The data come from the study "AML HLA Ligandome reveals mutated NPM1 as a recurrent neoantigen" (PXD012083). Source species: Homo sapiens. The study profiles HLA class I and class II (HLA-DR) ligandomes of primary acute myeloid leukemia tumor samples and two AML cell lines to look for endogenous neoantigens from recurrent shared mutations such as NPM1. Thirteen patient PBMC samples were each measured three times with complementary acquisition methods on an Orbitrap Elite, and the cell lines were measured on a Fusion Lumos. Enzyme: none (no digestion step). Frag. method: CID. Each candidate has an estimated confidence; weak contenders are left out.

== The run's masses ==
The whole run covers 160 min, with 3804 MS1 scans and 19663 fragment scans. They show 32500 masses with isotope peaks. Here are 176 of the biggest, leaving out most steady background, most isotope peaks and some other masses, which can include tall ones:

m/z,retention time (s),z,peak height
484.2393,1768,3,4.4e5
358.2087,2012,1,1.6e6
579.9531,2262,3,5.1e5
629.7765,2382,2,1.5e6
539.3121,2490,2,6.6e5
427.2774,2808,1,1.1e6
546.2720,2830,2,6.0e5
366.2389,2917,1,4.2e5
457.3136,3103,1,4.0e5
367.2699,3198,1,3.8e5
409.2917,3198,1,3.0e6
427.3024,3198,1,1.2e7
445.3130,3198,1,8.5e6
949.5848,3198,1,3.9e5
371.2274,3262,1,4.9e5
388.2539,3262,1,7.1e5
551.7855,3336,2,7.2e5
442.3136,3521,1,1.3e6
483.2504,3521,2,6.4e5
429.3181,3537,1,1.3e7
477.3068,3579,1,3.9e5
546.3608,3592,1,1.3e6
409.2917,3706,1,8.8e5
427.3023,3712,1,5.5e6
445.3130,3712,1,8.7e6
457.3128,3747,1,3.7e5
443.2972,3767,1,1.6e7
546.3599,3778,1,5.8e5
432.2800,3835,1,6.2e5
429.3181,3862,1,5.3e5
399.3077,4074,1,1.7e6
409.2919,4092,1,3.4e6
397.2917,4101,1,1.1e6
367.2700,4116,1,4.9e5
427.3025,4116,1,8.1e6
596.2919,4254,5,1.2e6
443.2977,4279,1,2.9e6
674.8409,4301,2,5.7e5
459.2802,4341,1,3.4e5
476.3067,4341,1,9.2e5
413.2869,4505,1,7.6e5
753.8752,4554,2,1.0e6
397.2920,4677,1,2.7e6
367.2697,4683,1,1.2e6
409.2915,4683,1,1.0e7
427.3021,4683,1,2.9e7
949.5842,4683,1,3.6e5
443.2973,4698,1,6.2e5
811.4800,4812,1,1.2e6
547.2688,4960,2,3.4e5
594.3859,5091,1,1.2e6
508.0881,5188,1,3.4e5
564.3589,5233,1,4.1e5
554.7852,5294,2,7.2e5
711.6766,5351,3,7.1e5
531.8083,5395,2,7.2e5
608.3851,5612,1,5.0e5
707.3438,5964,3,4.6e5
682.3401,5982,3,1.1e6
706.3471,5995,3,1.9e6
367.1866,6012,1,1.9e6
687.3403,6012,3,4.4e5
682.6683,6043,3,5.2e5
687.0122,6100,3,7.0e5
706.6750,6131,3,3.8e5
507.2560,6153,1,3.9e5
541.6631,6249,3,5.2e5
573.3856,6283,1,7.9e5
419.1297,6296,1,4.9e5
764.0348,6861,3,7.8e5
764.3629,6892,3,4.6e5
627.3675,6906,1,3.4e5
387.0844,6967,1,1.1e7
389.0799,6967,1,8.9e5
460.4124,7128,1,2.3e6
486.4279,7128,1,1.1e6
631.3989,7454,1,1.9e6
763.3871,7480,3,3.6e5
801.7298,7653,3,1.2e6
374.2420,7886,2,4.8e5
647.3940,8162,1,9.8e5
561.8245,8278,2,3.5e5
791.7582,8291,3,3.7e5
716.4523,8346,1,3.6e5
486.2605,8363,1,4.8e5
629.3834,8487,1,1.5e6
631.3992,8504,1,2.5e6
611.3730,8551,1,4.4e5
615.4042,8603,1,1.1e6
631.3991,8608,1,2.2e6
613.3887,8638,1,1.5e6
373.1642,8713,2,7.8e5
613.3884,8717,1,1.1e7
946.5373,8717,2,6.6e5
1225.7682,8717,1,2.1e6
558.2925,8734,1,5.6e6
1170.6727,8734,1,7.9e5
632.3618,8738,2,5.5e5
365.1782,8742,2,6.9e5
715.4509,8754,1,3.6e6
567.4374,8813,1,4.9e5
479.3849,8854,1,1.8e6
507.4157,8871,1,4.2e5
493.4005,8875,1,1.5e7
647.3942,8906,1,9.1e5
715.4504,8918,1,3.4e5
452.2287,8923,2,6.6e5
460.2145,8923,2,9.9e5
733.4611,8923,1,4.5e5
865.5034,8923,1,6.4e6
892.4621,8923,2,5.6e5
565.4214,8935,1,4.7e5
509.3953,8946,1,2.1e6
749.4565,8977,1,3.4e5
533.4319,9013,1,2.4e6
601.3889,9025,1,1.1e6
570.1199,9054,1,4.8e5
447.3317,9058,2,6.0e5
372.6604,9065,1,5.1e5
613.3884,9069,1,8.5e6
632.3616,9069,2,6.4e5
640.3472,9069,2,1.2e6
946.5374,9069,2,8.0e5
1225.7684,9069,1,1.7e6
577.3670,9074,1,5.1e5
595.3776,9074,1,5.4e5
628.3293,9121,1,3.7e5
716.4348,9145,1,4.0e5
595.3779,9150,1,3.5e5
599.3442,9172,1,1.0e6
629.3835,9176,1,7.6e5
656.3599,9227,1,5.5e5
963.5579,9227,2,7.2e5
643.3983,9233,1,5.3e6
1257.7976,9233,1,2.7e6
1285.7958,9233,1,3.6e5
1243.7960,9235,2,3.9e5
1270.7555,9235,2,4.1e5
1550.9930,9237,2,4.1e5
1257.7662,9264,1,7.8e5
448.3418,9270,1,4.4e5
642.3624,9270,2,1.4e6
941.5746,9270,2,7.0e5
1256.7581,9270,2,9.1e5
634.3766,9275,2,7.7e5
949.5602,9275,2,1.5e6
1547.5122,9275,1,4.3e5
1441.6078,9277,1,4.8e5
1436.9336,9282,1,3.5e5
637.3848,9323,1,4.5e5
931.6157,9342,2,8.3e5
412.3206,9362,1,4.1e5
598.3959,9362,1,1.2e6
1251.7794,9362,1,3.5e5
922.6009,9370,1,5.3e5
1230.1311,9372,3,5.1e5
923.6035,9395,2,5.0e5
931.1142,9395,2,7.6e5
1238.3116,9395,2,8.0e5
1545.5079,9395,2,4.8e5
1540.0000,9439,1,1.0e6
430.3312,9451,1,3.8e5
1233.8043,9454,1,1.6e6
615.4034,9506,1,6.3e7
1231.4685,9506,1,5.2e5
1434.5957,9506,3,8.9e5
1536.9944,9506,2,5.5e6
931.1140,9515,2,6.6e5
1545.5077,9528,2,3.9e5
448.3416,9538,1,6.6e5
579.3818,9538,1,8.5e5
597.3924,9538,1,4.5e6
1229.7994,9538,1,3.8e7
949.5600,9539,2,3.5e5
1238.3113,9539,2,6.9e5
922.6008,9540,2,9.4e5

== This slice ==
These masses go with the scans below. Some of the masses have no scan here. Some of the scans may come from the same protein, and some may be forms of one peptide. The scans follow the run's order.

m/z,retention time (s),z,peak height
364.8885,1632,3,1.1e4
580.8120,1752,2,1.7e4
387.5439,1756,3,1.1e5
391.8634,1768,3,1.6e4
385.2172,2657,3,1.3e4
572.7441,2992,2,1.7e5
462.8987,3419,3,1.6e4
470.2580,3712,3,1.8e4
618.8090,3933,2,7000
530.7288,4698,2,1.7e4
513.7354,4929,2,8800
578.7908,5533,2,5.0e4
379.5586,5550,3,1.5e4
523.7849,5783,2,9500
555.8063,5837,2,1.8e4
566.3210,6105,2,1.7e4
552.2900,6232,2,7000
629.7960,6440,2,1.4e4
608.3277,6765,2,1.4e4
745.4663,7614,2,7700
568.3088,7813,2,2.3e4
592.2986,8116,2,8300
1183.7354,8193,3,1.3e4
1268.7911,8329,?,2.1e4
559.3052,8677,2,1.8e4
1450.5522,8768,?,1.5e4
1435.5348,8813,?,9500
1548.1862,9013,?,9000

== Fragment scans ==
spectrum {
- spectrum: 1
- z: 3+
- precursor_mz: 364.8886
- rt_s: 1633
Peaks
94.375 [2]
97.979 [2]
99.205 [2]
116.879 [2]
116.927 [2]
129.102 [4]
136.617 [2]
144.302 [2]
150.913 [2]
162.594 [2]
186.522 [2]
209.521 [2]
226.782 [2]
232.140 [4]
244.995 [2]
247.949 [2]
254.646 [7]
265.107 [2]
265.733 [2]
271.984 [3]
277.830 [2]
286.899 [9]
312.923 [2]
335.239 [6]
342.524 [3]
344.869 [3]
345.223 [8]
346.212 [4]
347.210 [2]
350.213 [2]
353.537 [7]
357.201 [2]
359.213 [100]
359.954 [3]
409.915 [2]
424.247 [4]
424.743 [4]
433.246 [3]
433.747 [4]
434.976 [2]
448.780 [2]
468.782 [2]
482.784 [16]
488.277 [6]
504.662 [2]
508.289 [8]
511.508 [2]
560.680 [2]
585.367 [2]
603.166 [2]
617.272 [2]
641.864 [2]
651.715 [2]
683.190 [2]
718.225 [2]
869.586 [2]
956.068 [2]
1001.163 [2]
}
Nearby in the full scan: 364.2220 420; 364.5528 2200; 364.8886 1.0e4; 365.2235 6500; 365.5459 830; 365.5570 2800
Leading candidate: KVQTKYLGR
Est. probability: 99%
Source protein: Striatin-interacting protein 1 (STRIP1, Q5VSL9)
What each peak is: 232.14: y2, 254.65: y4^2+, 345.22: y3, 359.21: prec-NH3^3+, 424.25: y7-H2O^2+, 433.25: y7^2+, 482.78: y8^2+, 508.29: y4, 585.37: b5

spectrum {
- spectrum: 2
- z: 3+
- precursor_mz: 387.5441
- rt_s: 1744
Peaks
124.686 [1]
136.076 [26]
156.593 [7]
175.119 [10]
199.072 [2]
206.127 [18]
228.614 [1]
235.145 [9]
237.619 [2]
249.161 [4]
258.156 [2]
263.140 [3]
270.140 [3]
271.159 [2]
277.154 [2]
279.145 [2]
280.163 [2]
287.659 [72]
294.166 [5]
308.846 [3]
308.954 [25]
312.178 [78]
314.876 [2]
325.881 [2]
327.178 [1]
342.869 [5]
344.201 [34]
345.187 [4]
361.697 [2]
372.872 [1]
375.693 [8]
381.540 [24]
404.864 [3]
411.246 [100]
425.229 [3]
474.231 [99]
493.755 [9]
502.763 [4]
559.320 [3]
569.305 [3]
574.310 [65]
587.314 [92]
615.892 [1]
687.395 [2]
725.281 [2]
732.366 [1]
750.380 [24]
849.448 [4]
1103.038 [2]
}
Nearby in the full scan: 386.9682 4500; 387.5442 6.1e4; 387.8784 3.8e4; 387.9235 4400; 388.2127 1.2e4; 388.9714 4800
Leading candidate: RTSEIYVHR
Est. probability: 99%
Source protein: ATP-dependent RNA helicase DDX24 (DDX24, Q9GZR7)
What each peak is: 136.08: Imm-Y, 156.59: y2^2+, 175.12: y1, 206.13: y3^2+, 228.61: b4-H2O^2+, 235.15: int(YV-CO), 237.62: b4^2+, 249.16: int(IY-CO), 258.16: b2, 263.14: int(YV), 277.15: int(IY), 279.15: y4-NH3^2+, 287.66: y4^2+, 294.17: y2-H2O, 312.18: y2, 327.18: b3-H2O, 344.20: y5^2+, 345.19: b3, 375.69: b6^2+, 381.54: prec-H2O^3+, 411.25: y3, 425.23: b7^2+, 474.23: b4, 493.76: b8^2+, 502.76: y8^2+, 559.32: a5, 569.31: b5-H2O, 574.31: y4, 587.31: b5, 687.40: y5, 732.37: b6-H2O, 750.38: b6, 849.45: b7

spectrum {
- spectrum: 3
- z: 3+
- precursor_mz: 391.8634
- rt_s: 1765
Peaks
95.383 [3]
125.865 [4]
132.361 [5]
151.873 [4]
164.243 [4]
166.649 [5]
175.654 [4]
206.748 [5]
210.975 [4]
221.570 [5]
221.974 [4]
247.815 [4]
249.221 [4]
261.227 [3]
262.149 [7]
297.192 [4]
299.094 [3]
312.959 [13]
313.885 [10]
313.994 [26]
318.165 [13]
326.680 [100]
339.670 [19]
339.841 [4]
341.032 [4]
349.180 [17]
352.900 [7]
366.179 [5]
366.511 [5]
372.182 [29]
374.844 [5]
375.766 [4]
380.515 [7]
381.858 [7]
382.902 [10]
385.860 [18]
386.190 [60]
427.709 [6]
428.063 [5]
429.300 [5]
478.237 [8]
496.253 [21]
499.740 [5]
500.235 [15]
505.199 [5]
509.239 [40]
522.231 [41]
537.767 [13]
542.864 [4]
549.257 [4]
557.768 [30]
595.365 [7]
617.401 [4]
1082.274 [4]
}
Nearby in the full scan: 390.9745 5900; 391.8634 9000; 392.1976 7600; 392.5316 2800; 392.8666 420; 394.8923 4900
Leading candidate: RYSDRFSSR
Est. probability: 99%
Source protein: Serine/arginine-rich splicing factor 5 (SRSF5, Q13243)
What each peak is: 262.15: y2, 318.17: y5-NH3^2+, 326.68: y5^2+, 339.67: b5^2+, 349.18: y3, 385.86: prec-H2O^3+, 386.19: prec-NH3^3+, 427.71: y7^2+, 478.24: y4-H2O, 496.25: y4, 500.24: b8^2+, 505.20: b4-NH3, 509.24: y8^2+, 522.23: b4

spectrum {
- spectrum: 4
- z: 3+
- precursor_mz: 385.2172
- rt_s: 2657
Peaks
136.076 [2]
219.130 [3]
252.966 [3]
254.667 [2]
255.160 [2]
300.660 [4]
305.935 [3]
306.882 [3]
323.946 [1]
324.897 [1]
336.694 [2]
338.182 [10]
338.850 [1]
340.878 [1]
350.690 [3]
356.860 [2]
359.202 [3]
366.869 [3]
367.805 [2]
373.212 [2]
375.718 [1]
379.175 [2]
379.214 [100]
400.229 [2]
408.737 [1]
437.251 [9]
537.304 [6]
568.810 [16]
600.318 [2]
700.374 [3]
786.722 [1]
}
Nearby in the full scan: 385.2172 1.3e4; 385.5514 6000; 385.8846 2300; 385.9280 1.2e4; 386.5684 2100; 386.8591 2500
Leading candidate: QTKPVYVYR
Est. probability: 90%
Source protein: Transcriptional regulator ATRX (ATRX, P46100)
What each peak is: 136.08: Imm-Y, 219.13: y3^2+, 300.66: y4^2+, 338.18: y2, 350.69: b6-NH3^2+, 359.20: b6^2+, 379.21: prec-H2O^3+, 400.23: b7-NH3^2+, 408.74: b7^2+, 437.25: y3, 537.30: b5-NH3, 600.32: y4, 700.37: b6-NH3

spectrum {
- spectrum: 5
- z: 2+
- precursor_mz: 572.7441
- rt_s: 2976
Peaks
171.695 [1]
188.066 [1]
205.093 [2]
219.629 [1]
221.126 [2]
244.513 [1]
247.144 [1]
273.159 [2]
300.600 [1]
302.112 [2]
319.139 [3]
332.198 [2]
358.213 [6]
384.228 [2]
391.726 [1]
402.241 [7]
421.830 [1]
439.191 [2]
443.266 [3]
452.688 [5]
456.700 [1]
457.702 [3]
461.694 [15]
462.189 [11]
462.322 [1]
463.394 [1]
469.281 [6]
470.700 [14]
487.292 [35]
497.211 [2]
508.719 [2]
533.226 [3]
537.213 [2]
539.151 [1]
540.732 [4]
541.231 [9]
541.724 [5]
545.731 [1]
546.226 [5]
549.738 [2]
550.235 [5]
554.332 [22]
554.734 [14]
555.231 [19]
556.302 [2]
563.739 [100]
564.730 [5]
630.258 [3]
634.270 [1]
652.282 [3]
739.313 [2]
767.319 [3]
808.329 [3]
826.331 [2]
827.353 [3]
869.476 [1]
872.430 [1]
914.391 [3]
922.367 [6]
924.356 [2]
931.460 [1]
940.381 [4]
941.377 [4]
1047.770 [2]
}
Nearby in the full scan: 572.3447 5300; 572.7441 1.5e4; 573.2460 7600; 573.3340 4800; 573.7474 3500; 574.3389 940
Leading candidate: ETFHHSSNW
Est. probability: 99%
Source protein: Transcription termination factor 2 (TTF2, Q9UNY4)
What each peak is: 302.11: y2-NH3, 319.14: y2, 457.70: y7^2+, 461.69: b8-H2O^2+, 462.19: b8-NH3^2+, 470.70: b8^2+, 497.21: b4-H2O, 563.74: prec-H2O^2+, 630.26: y5, 634.27: b5-H2O, 652.28: b5, 739.31: b6, 767.32: y6, 808.33: b7-H2O, 914.39: y7, 922.37: b8-H2O, 940.38: b8, 941.38: b8 isotope

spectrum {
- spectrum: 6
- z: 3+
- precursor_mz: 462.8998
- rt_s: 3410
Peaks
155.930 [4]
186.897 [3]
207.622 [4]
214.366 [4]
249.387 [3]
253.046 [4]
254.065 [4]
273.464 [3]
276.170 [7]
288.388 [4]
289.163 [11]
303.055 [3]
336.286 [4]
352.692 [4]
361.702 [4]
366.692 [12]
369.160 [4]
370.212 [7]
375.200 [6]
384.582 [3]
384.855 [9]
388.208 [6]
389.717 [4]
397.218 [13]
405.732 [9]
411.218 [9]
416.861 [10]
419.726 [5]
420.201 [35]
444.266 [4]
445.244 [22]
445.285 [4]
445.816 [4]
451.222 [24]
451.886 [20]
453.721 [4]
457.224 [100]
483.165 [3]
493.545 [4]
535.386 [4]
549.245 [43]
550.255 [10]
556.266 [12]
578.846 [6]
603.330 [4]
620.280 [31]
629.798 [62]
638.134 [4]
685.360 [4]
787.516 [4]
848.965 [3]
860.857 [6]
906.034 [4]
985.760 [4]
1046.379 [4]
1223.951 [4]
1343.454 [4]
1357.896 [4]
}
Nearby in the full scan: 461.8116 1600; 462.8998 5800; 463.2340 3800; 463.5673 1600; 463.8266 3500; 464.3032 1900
Leading candidate: KFKESFAEMNR
Est. probability: 99%
Source protein: Cytochrome c oxidase subunit 4 isoform 1, mitochondrial (COX4I1, P13073)
What each peak is: 276.17: b2, 289.16: y2, 375.20: b6-H2O^2+, 411.22: b7-NH3^2+, 419.73: b7^2+, 420.20: y3, 457.22: prec-NH3^3+, 549.25: y4, 556.27: y9^2+, 620.28: y5, 629.80: y10^2+

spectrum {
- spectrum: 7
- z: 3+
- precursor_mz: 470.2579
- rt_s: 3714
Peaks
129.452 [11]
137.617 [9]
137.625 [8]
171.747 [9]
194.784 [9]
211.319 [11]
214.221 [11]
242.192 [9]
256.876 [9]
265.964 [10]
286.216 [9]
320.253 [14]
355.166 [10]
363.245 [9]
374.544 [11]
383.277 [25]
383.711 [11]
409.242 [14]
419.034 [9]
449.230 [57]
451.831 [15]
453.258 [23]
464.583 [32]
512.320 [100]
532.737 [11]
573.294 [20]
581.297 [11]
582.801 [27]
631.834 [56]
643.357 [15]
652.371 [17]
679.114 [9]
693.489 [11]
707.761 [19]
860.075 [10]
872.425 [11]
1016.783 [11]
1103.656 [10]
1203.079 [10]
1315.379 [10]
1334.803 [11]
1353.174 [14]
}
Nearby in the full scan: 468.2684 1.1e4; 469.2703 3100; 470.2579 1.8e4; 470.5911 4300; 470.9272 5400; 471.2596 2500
Leading candidate: RILEMNDKYVK
Est. probability: 99%
Source protein: MORC family CW-type zinc finger protein 3 (MORC3, Q14149)
What each peak is: 383.28: b3, 383.71: y6^2+, 409.24: y3, 449.23: y7^2+, 464.58: prec-NH3^3+, 512.32: b4, 573.29: b9-H2O^2+, 631.83: b10^2+, 643.36: b5, 652.37: y5, 872.43: b7

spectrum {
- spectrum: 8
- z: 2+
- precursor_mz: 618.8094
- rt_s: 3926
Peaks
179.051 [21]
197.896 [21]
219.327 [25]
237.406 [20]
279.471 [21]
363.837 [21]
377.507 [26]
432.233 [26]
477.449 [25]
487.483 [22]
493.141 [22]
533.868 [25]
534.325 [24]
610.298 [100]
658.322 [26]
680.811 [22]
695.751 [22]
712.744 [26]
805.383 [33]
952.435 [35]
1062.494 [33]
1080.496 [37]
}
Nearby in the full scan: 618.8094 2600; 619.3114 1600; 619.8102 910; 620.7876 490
Leading candidate: RQFPEFQER
Est. probability: 99%
Source protein: Nucleolar protein 4-like (NOL4L, Q96MY1)
What each peak is: 432.23: b3, 610.30: prec-NH3^2+, 658.32: b5, 805.38: y6, 952.44: y7, 1062.49: b8, 1080.50: y8

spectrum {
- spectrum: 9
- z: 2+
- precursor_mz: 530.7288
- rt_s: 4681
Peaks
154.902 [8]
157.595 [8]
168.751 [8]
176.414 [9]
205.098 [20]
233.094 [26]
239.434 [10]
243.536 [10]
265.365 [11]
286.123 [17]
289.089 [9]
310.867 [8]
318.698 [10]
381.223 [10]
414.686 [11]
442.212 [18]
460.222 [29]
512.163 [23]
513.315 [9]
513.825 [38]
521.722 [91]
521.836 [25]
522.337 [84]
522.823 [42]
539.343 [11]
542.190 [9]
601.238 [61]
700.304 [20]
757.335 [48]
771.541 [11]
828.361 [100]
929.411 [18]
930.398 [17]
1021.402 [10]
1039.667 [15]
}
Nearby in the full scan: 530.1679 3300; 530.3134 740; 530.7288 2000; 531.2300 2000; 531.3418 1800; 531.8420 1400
Leading candidate: MTAGVDGHSW
Est. probability: 99%
Source protein: Nuclear pore complex protein Nup155 (NUP155, O75694)
What each peak is: 205.10: y1, 233.09: b2, 286.12: b3-H2O, 414.69: y8^2+, 442.21: b5-H2O, 460.22: b5, 521.72: prec-H2O^2+, 601.24: y5, 700.30: y6, 757.34: y7, 828.36: y8, 929.41: y9

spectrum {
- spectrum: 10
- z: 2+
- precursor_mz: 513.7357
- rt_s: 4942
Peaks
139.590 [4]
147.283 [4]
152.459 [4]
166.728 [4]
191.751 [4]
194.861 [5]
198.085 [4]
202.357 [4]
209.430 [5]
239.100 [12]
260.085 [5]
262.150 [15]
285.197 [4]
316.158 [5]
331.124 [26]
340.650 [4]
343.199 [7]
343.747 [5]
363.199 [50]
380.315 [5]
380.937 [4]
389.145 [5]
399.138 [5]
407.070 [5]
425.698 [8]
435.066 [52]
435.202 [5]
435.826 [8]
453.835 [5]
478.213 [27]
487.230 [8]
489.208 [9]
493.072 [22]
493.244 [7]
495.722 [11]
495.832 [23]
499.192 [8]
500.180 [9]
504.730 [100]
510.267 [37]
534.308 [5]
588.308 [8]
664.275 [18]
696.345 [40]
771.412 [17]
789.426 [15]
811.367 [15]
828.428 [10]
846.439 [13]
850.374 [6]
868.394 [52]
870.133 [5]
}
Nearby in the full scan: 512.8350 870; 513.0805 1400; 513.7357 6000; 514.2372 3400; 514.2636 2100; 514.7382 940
Leading candidate: ASGDWFTSR
Est. probability: 99%
Source protein: Serine/threonine-protein phosphatase 2A 65 kDa regulatory subunit A beta isoform (PPP2R1B, P30154)
What each peak is: 198.09: b3-H2O, 260.09: int(SGD), 262.15: y2, 331.12: b4, 363.20: y3, 425.70: y7-H2O^2+, 435.20: int(WFT), 478.21: y8^2+, 493.24: y4-NH3, 499.19: b5-H2O, 504.73: prec-H2O^2+, 510.27: y4, 664.28: b6, 696.35: y5, 811.37: y6, 850.37: y7-H2O, 868.39: y7

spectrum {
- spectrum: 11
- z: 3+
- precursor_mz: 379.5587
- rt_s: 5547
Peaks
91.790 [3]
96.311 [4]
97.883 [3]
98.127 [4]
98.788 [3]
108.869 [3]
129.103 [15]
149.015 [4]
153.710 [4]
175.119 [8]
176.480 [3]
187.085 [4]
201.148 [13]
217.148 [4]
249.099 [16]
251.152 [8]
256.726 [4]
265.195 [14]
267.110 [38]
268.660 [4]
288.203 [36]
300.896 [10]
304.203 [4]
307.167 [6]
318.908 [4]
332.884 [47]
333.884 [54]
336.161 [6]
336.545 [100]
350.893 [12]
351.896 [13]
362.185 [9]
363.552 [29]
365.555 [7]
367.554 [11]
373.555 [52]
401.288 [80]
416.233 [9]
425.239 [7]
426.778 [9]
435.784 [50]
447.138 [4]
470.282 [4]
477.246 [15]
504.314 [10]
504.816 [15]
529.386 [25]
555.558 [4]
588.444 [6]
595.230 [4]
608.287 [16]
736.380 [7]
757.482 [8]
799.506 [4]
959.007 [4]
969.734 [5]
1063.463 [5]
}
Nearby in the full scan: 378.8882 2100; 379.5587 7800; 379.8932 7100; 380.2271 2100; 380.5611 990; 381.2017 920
Leading candidate: [Acetyl]-SHLPMKLLR
Est. probability: 99%
Source protein: ATP-dependent RNA helicase DDX18 (DDX18, Q9NVP1)
What each peak is: 175.12: y1, 201.15: y3^2+, 249.10: b2-H2O, 251.15: int(HL), 265.20: y4^2+, 267.11: b2, 288.20: y2, 336.55: y8^3+, 362.19: b3-H2O, 373.56: prec-H2O^3+, 401.29: y3, 416.23: b7-H2O^2+, 425.24: b7^2+, 435.78: y7^2+, 470.28: int(LPMK), 477.25: b4, 504.31: y8^2+, 529.39: y4, 608.29: b5, 736.38: b6, 757.48: y6

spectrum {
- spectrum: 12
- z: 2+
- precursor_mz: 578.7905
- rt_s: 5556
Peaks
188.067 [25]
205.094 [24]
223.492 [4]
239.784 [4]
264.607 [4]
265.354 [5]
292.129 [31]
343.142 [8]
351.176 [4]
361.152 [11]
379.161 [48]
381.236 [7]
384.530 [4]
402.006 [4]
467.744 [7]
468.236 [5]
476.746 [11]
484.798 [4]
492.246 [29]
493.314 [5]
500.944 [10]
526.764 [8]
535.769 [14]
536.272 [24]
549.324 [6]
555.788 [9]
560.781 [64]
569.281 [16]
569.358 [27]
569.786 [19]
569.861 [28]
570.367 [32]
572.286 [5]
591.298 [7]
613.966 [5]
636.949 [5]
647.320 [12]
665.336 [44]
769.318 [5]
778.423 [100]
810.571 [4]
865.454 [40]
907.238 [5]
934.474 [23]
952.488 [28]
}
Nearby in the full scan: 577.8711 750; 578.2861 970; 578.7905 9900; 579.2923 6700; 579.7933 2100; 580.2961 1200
Leading candidate: NVHQSVISSW
Est. probability: 99%
Source protein: Nucleoporin Nup43 (NUP43, Q8NFH3)
What each peak is: 292.13: y2, 351.18: b3, 361.15: y3-H2O, 379.16: y3, 467.74: b9-H2O^2+, 468.24: b9-NH3^2+, 476.75: b9^2+, 492.25: y4, 569.79: prec-H2O^2+, 665.34: b6, 778.42: b7, 865.45: b8, 934.47: b9-H2O, 952.49: b9

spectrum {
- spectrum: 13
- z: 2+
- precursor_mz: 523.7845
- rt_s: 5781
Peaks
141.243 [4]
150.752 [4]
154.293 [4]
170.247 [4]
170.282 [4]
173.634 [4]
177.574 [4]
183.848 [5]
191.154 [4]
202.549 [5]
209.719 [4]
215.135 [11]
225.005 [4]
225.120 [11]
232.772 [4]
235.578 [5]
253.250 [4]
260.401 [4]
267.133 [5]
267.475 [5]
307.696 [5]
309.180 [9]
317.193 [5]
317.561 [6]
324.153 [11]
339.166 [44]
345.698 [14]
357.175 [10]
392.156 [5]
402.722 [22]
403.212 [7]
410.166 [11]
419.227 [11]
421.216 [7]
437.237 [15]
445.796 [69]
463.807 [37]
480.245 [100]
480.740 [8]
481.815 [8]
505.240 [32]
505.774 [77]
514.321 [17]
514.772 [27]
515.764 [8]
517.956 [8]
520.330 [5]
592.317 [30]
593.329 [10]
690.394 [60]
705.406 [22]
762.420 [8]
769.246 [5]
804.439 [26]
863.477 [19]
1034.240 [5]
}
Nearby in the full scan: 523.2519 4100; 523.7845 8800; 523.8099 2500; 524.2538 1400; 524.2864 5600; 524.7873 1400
Leading candidate: ELNPRIGTF
Est. probability: 99%
Source protein: Delta(14)-sterol reductase LBR (LBR, Q14739)
What each peak is: 215.14: a2, 225.12: b2-H2O, 267.13: y2, 324.15: y3, 339.17: b3-H2O, 345.70: y6^2+, 357.18: b3, 402.72: y7^2+, 419.23: y4-H2O, 437.24: y4, 514.77: prec-H2O^2+, 592.32: b5-H2O, 593.33: y5, 690.39: y6, 705.41: b6-H2O, 762.42: b7-H2O, 804.44: y7, 863.48: b8-H2O

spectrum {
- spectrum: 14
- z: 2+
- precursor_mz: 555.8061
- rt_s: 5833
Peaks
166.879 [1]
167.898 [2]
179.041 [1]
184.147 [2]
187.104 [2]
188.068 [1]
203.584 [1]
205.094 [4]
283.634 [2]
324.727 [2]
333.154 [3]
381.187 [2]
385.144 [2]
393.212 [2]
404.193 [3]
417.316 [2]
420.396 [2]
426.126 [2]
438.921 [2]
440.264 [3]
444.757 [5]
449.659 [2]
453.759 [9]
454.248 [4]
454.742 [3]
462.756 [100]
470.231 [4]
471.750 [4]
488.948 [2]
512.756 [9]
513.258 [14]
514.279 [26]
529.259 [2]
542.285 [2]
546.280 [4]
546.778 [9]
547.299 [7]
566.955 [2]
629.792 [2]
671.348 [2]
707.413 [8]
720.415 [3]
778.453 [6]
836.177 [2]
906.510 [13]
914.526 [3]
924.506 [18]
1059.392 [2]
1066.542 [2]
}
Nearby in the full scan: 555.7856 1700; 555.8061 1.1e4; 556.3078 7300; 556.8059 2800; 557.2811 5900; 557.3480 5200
Leading candidate: SVPRGPIAQW
Est. probability: 99%
Source protein: WASH complex subunit 2A (WASHC2A, Q641Q2) (or a close relative)
What each peak is: 205.09: y1, 333.15: y2, 404.19: y3, 440.26: b4, 444.76: b9-H2O^2+, 453.76: b9^2+, 454.25: y8-NH3^2+, 462.76: y8^2+, 547.30: prec-NH3^2+, 671.35: y6, 707.41: b7, 778.45: b8, 906.51: b9, 924.51: y8

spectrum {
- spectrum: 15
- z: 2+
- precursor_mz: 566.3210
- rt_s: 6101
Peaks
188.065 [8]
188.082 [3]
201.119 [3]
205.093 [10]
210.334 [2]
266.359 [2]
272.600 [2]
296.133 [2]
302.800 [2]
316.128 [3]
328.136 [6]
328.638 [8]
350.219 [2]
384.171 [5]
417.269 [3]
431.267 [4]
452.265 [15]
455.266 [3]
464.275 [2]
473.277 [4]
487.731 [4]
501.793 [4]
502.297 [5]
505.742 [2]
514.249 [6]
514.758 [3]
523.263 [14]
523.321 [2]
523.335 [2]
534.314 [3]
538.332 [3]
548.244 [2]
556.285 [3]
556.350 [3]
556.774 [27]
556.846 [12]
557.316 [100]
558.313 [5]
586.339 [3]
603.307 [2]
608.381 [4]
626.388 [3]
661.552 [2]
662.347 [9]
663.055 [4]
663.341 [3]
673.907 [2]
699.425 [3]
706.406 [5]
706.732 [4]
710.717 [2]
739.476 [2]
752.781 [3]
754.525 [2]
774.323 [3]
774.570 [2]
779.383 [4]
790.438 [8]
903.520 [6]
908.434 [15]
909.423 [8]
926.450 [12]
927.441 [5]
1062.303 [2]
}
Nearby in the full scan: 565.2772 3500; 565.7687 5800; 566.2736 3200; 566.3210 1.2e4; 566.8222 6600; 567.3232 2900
Leading candidate: EVLKRLGMW
Est. probability: 99%
Source protein: Methylenetetrahydrofolate reductase (NADPH) (MTHFR, P42898)
What each peak is: 452.27: y7^2+, 455.27: b8-H2O^2+, 464.28: b8^2+, 501.79: y8^2+, 502.30: y8^2+ isotope, 557.32: prec-H2O^2+, 608.38: b5-H2O, 626.39: b5, 662.35: y5, 739.48: b6, 790.44: y6, 903.52: y7

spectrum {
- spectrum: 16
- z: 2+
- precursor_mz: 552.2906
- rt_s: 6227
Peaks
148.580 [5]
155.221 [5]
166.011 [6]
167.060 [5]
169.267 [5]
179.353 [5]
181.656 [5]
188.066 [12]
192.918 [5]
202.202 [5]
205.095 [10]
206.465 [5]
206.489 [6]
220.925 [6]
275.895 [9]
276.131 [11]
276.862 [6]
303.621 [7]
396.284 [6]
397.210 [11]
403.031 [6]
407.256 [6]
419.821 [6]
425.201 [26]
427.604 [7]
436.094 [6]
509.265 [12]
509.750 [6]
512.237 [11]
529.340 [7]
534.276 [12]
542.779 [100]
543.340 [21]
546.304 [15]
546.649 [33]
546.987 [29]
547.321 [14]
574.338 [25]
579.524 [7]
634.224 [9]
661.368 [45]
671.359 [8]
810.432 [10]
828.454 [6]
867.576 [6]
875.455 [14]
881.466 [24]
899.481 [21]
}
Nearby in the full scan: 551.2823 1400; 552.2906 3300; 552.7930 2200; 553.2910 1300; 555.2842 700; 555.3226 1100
Leading candidate: EVDVSGKIAW
Est. probability: 99%
Source protein: E3 ubiquitin-protein ligase TRIM22 (TRIM22, Q8IYM9)
What each peak is: 205.10: y1, 276.13: y2, 425.20: b4-H2O, 512.24: b5-H2O, 574.34: y5, 661.37: y6, 810.43: b8-H2O, 828.45: b8, 875.46: y8, 881.47: b9-H2O, 899.48: b9

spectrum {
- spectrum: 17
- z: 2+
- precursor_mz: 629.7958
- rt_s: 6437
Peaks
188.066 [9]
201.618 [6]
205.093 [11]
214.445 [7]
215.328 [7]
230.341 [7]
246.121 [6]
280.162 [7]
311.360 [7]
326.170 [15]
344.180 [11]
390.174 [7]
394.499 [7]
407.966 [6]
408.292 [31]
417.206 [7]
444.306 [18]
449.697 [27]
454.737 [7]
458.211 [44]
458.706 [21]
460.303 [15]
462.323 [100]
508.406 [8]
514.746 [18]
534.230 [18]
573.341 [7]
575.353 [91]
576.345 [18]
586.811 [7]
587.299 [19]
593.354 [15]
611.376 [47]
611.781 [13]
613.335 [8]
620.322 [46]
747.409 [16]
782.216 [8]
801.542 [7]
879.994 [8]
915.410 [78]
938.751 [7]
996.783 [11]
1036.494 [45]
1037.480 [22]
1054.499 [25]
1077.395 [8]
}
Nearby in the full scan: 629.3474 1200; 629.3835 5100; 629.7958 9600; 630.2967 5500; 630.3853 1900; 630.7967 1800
Leading candidate: ETLPFHSGGQW
Est. probability: 99%
Source protein: Centriolin (CNTRL, Q7Z7A1)
What each peak is: 205.09: y1, 326.17: b3-H2O, 344.18: b3, 390.17: y3, 449.70: y8-NH3^2+, 458.21: y8^2+, 514.75: y9^2+, 534.23: y5, 915.41: y8, 1036.49: b10-H2O, 1037.48: b10-NH3, 1054.50: b10

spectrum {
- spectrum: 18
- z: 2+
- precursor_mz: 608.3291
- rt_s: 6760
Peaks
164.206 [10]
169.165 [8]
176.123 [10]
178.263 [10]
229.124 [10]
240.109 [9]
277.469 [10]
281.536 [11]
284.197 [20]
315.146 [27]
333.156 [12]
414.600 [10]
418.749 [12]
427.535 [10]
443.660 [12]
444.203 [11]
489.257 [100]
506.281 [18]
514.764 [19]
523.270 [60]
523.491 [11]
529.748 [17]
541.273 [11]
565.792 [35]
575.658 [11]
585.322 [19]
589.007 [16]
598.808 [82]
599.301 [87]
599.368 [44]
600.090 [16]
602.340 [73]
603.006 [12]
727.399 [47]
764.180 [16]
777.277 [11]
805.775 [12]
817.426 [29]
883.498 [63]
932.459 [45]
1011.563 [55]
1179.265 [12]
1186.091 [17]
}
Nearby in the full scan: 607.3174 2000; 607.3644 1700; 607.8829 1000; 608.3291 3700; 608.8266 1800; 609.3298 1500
Leading candidate: GIIDSQIRQW
Est. probability: 99%
Source protein: Nesprin-1 (SYNE1, Q8NF91)
What each peak is: 284.20: b3, 315.15: y2-H2O, 333.16: y2, 489.26: y3, 506.28: b9^2+, 514.76: y8-NH3^2+, 523.27: y8^2+, 585.32: y4-NH3, 602.34: y4, 727.40: b7, 817.43: y6, 883.50: b8, 932.46: y7, 1011.56: b9

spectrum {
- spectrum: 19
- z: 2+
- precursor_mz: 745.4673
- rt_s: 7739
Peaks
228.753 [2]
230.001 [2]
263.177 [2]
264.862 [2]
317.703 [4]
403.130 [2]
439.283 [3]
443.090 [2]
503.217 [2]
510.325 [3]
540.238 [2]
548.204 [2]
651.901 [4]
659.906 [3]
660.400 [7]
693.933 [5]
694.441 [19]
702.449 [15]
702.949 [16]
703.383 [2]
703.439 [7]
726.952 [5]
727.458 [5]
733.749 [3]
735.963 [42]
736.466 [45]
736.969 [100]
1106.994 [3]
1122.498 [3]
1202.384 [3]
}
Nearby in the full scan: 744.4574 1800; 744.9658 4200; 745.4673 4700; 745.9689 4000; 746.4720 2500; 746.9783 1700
Leading candidate: no peptide assigned

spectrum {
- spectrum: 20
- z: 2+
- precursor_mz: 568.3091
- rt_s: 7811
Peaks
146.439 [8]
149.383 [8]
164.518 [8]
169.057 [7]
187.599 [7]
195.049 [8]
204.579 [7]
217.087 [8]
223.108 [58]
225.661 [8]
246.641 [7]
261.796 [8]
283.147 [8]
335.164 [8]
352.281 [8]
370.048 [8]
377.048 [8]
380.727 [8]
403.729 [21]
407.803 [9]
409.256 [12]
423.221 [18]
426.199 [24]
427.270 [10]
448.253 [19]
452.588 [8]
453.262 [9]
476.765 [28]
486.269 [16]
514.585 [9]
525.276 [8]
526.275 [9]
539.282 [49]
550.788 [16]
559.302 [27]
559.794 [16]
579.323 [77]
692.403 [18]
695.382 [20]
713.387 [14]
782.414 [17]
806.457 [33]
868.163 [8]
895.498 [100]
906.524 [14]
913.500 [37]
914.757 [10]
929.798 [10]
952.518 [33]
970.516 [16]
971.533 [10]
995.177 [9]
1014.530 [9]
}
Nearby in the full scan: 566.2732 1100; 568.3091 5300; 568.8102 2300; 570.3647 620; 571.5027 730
Leading candidate: ETVNLRSLGF
Est. probability: 99%
Source protein: Beta/gamma crystallin domain-containing protein 1 (CRYBG1, Q9Y4K1)
What each peak is: 223.11: y2, 403.73: y7^2+, 423.22: y4, 426.20: b4-H2O, 448.25: b8-H2O^2+, 453.26: y8^2+, 476.77: b9-H2O^2+, 539.28: b5-H2O, 559.30: prec-H2O^2+, 559.79: prec-NH3^2+, 579.32: y5, 692.40: y6, 695.38: b6-H2O, 713.39: b6, 782.41: b7-H2O, 806.46: y7, 895.50: b8-H2O, 913.50: b8, 952.52: b9-H2O, 970.52: b9

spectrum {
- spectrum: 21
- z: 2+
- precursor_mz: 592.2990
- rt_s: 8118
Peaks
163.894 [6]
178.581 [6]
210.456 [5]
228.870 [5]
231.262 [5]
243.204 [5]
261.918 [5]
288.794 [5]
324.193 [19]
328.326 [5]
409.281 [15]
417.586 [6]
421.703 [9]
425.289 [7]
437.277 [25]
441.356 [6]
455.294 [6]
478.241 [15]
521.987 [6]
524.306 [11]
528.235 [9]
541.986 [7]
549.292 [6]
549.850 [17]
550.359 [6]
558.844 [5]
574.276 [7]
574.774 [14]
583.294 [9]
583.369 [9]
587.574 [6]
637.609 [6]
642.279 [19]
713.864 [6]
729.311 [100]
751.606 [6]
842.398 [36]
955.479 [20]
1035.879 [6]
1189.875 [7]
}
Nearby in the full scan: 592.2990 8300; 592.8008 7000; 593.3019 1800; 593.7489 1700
Leading candidate: EVIISNWHW
Est. probability: 99%
Source protein: NADH-ubiquinone oxidoreductase chain 5 (MT-ND5, P03915)
What each peak is: 324.19: b3-H2O, 421.70: y6^2+, 437.28: b4-H2O, 455.29: b4, 478.24: y7^2+, 524.31: b5-H2O, 528.24: y3, 583.29: prec-H2O^2+, 642.28: y4, 729.31: y5, 842.40: y6, 955.48: y7

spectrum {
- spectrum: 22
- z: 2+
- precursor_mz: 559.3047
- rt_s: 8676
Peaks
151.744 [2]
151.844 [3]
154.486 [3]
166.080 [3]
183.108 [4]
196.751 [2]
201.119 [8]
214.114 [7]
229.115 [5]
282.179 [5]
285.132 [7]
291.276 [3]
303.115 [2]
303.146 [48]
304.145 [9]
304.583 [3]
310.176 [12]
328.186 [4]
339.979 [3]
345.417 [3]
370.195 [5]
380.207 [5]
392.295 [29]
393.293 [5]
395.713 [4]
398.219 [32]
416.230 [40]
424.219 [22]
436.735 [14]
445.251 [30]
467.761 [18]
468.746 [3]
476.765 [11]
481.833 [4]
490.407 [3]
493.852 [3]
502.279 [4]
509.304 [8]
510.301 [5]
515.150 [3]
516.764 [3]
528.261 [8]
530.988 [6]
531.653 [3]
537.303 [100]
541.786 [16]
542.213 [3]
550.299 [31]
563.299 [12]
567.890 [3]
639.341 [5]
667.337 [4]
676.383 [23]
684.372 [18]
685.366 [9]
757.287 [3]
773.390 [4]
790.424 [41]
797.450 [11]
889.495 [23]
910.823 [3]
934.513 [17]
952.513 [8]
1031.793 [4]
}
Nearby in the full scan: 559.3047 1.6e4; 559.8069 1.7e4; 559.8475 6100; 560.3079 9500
Leading candidate: EVVNLFLHF
Est. probability: 99%
Source protein: BTB/POZ domain-containing protein 1 (BTBD1, Q9H0C5)
What each peak is: 229.12: b2, 303.15: y2, 310.18: b3-H2O, 328.19: b3, 395.71: y6^2+, 398.22: y3-H2O, 416.23: y3, 424.22: b4-H2O, 436.74: y7-NH3^2+, 445.25: y7^2+, 467.76: b8-H2O^2+, 476.77: b8^2+, 537.30: b5-H2O, 550.30: prec-H2O^2+, 563.30: y4, 676.38: y5, 684.37: b6-H2O, 773.39: y6-NH3, 790.42: y6, 797.45: b7-H2O, 889.50: y7, 934.51: b8-H2O, 952.51: b8

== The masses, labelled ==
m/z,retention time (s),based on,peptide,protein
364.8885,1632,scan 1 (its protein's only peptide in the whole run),KVQTKYLGR,STRIP1 (rests on one peptide)
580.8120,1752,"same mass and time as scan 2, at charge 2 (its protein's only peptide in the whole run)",RTSEIYVHR,DDX24 (rests on one peptide)
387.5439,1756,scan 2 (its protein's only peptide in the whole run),RTSEIYVHR,DDX24 (rests on one peptide)
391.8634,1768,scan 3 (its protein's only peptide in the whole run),RYSDRFSSR,SRSF5 (rests on one peptide)
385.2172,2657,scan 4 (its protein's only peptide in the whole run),QTKPVYVYR,ATRX (rests on one peptide)
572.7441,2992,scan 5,ETFHHSSNW,TTF2
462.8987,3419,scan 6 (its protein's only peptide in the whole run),KFKESFAEMNR,COX4I1 (rests on one peptide)
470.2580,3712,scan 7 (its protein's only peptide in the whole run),RILEMNDKYVK,MORC3 (rests on one peptide)
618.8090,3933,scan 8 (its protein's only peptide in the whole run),RQFPEFQER,NOL4L (rests on one peptide)
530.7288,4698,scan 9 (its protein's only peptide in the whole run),MTAGVDGHSW,NUP155 (rests on one peptide)
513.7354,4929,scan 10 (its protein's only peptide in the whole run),ASGDWFTSR,PPP2R1B (rests on one peptide)
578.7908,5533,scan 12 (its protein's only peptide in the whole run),NVHQSVISSW,NUP43 (rests on one peptide)
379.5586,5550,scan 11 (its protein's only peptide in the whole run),[Acetyl]-SHLPMKLLR,DDX18 (rests on one peptide)
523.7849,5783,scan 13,ELNPRIGTF,LBR
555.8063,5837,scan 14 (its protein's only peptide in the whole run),SVPRGPIAQW,WASHC2A (or a close relative) (rests on one peptide)
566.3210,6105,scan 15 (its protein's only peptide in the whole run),EVLKRLGMW,MTHFR (rests on one peptide)
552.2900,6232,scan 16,EVDVSGKIAW,TRIM22
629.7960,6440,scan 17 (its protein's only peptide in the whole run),ETLPFHSGGQW,CNTRL (rests on one peptide)
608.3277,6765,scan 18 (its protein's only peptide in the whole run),GIIDSQIRQW,SYNE1 (rests on one peptide)
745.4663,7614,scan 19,unknown,-
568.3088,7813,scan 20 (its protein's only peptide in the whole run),ETVNLRSLGF,CRYBG1 (rests on one peptide)
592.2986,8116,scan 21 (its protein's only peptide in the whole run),EVIISNWHW,MT-ND5 (rests on one peptide)
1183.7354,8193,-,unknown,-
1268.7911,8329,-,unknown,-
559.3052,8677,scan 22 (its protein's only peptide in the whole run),EVVNLFLHF,BTBD1 (rests on one peptide)
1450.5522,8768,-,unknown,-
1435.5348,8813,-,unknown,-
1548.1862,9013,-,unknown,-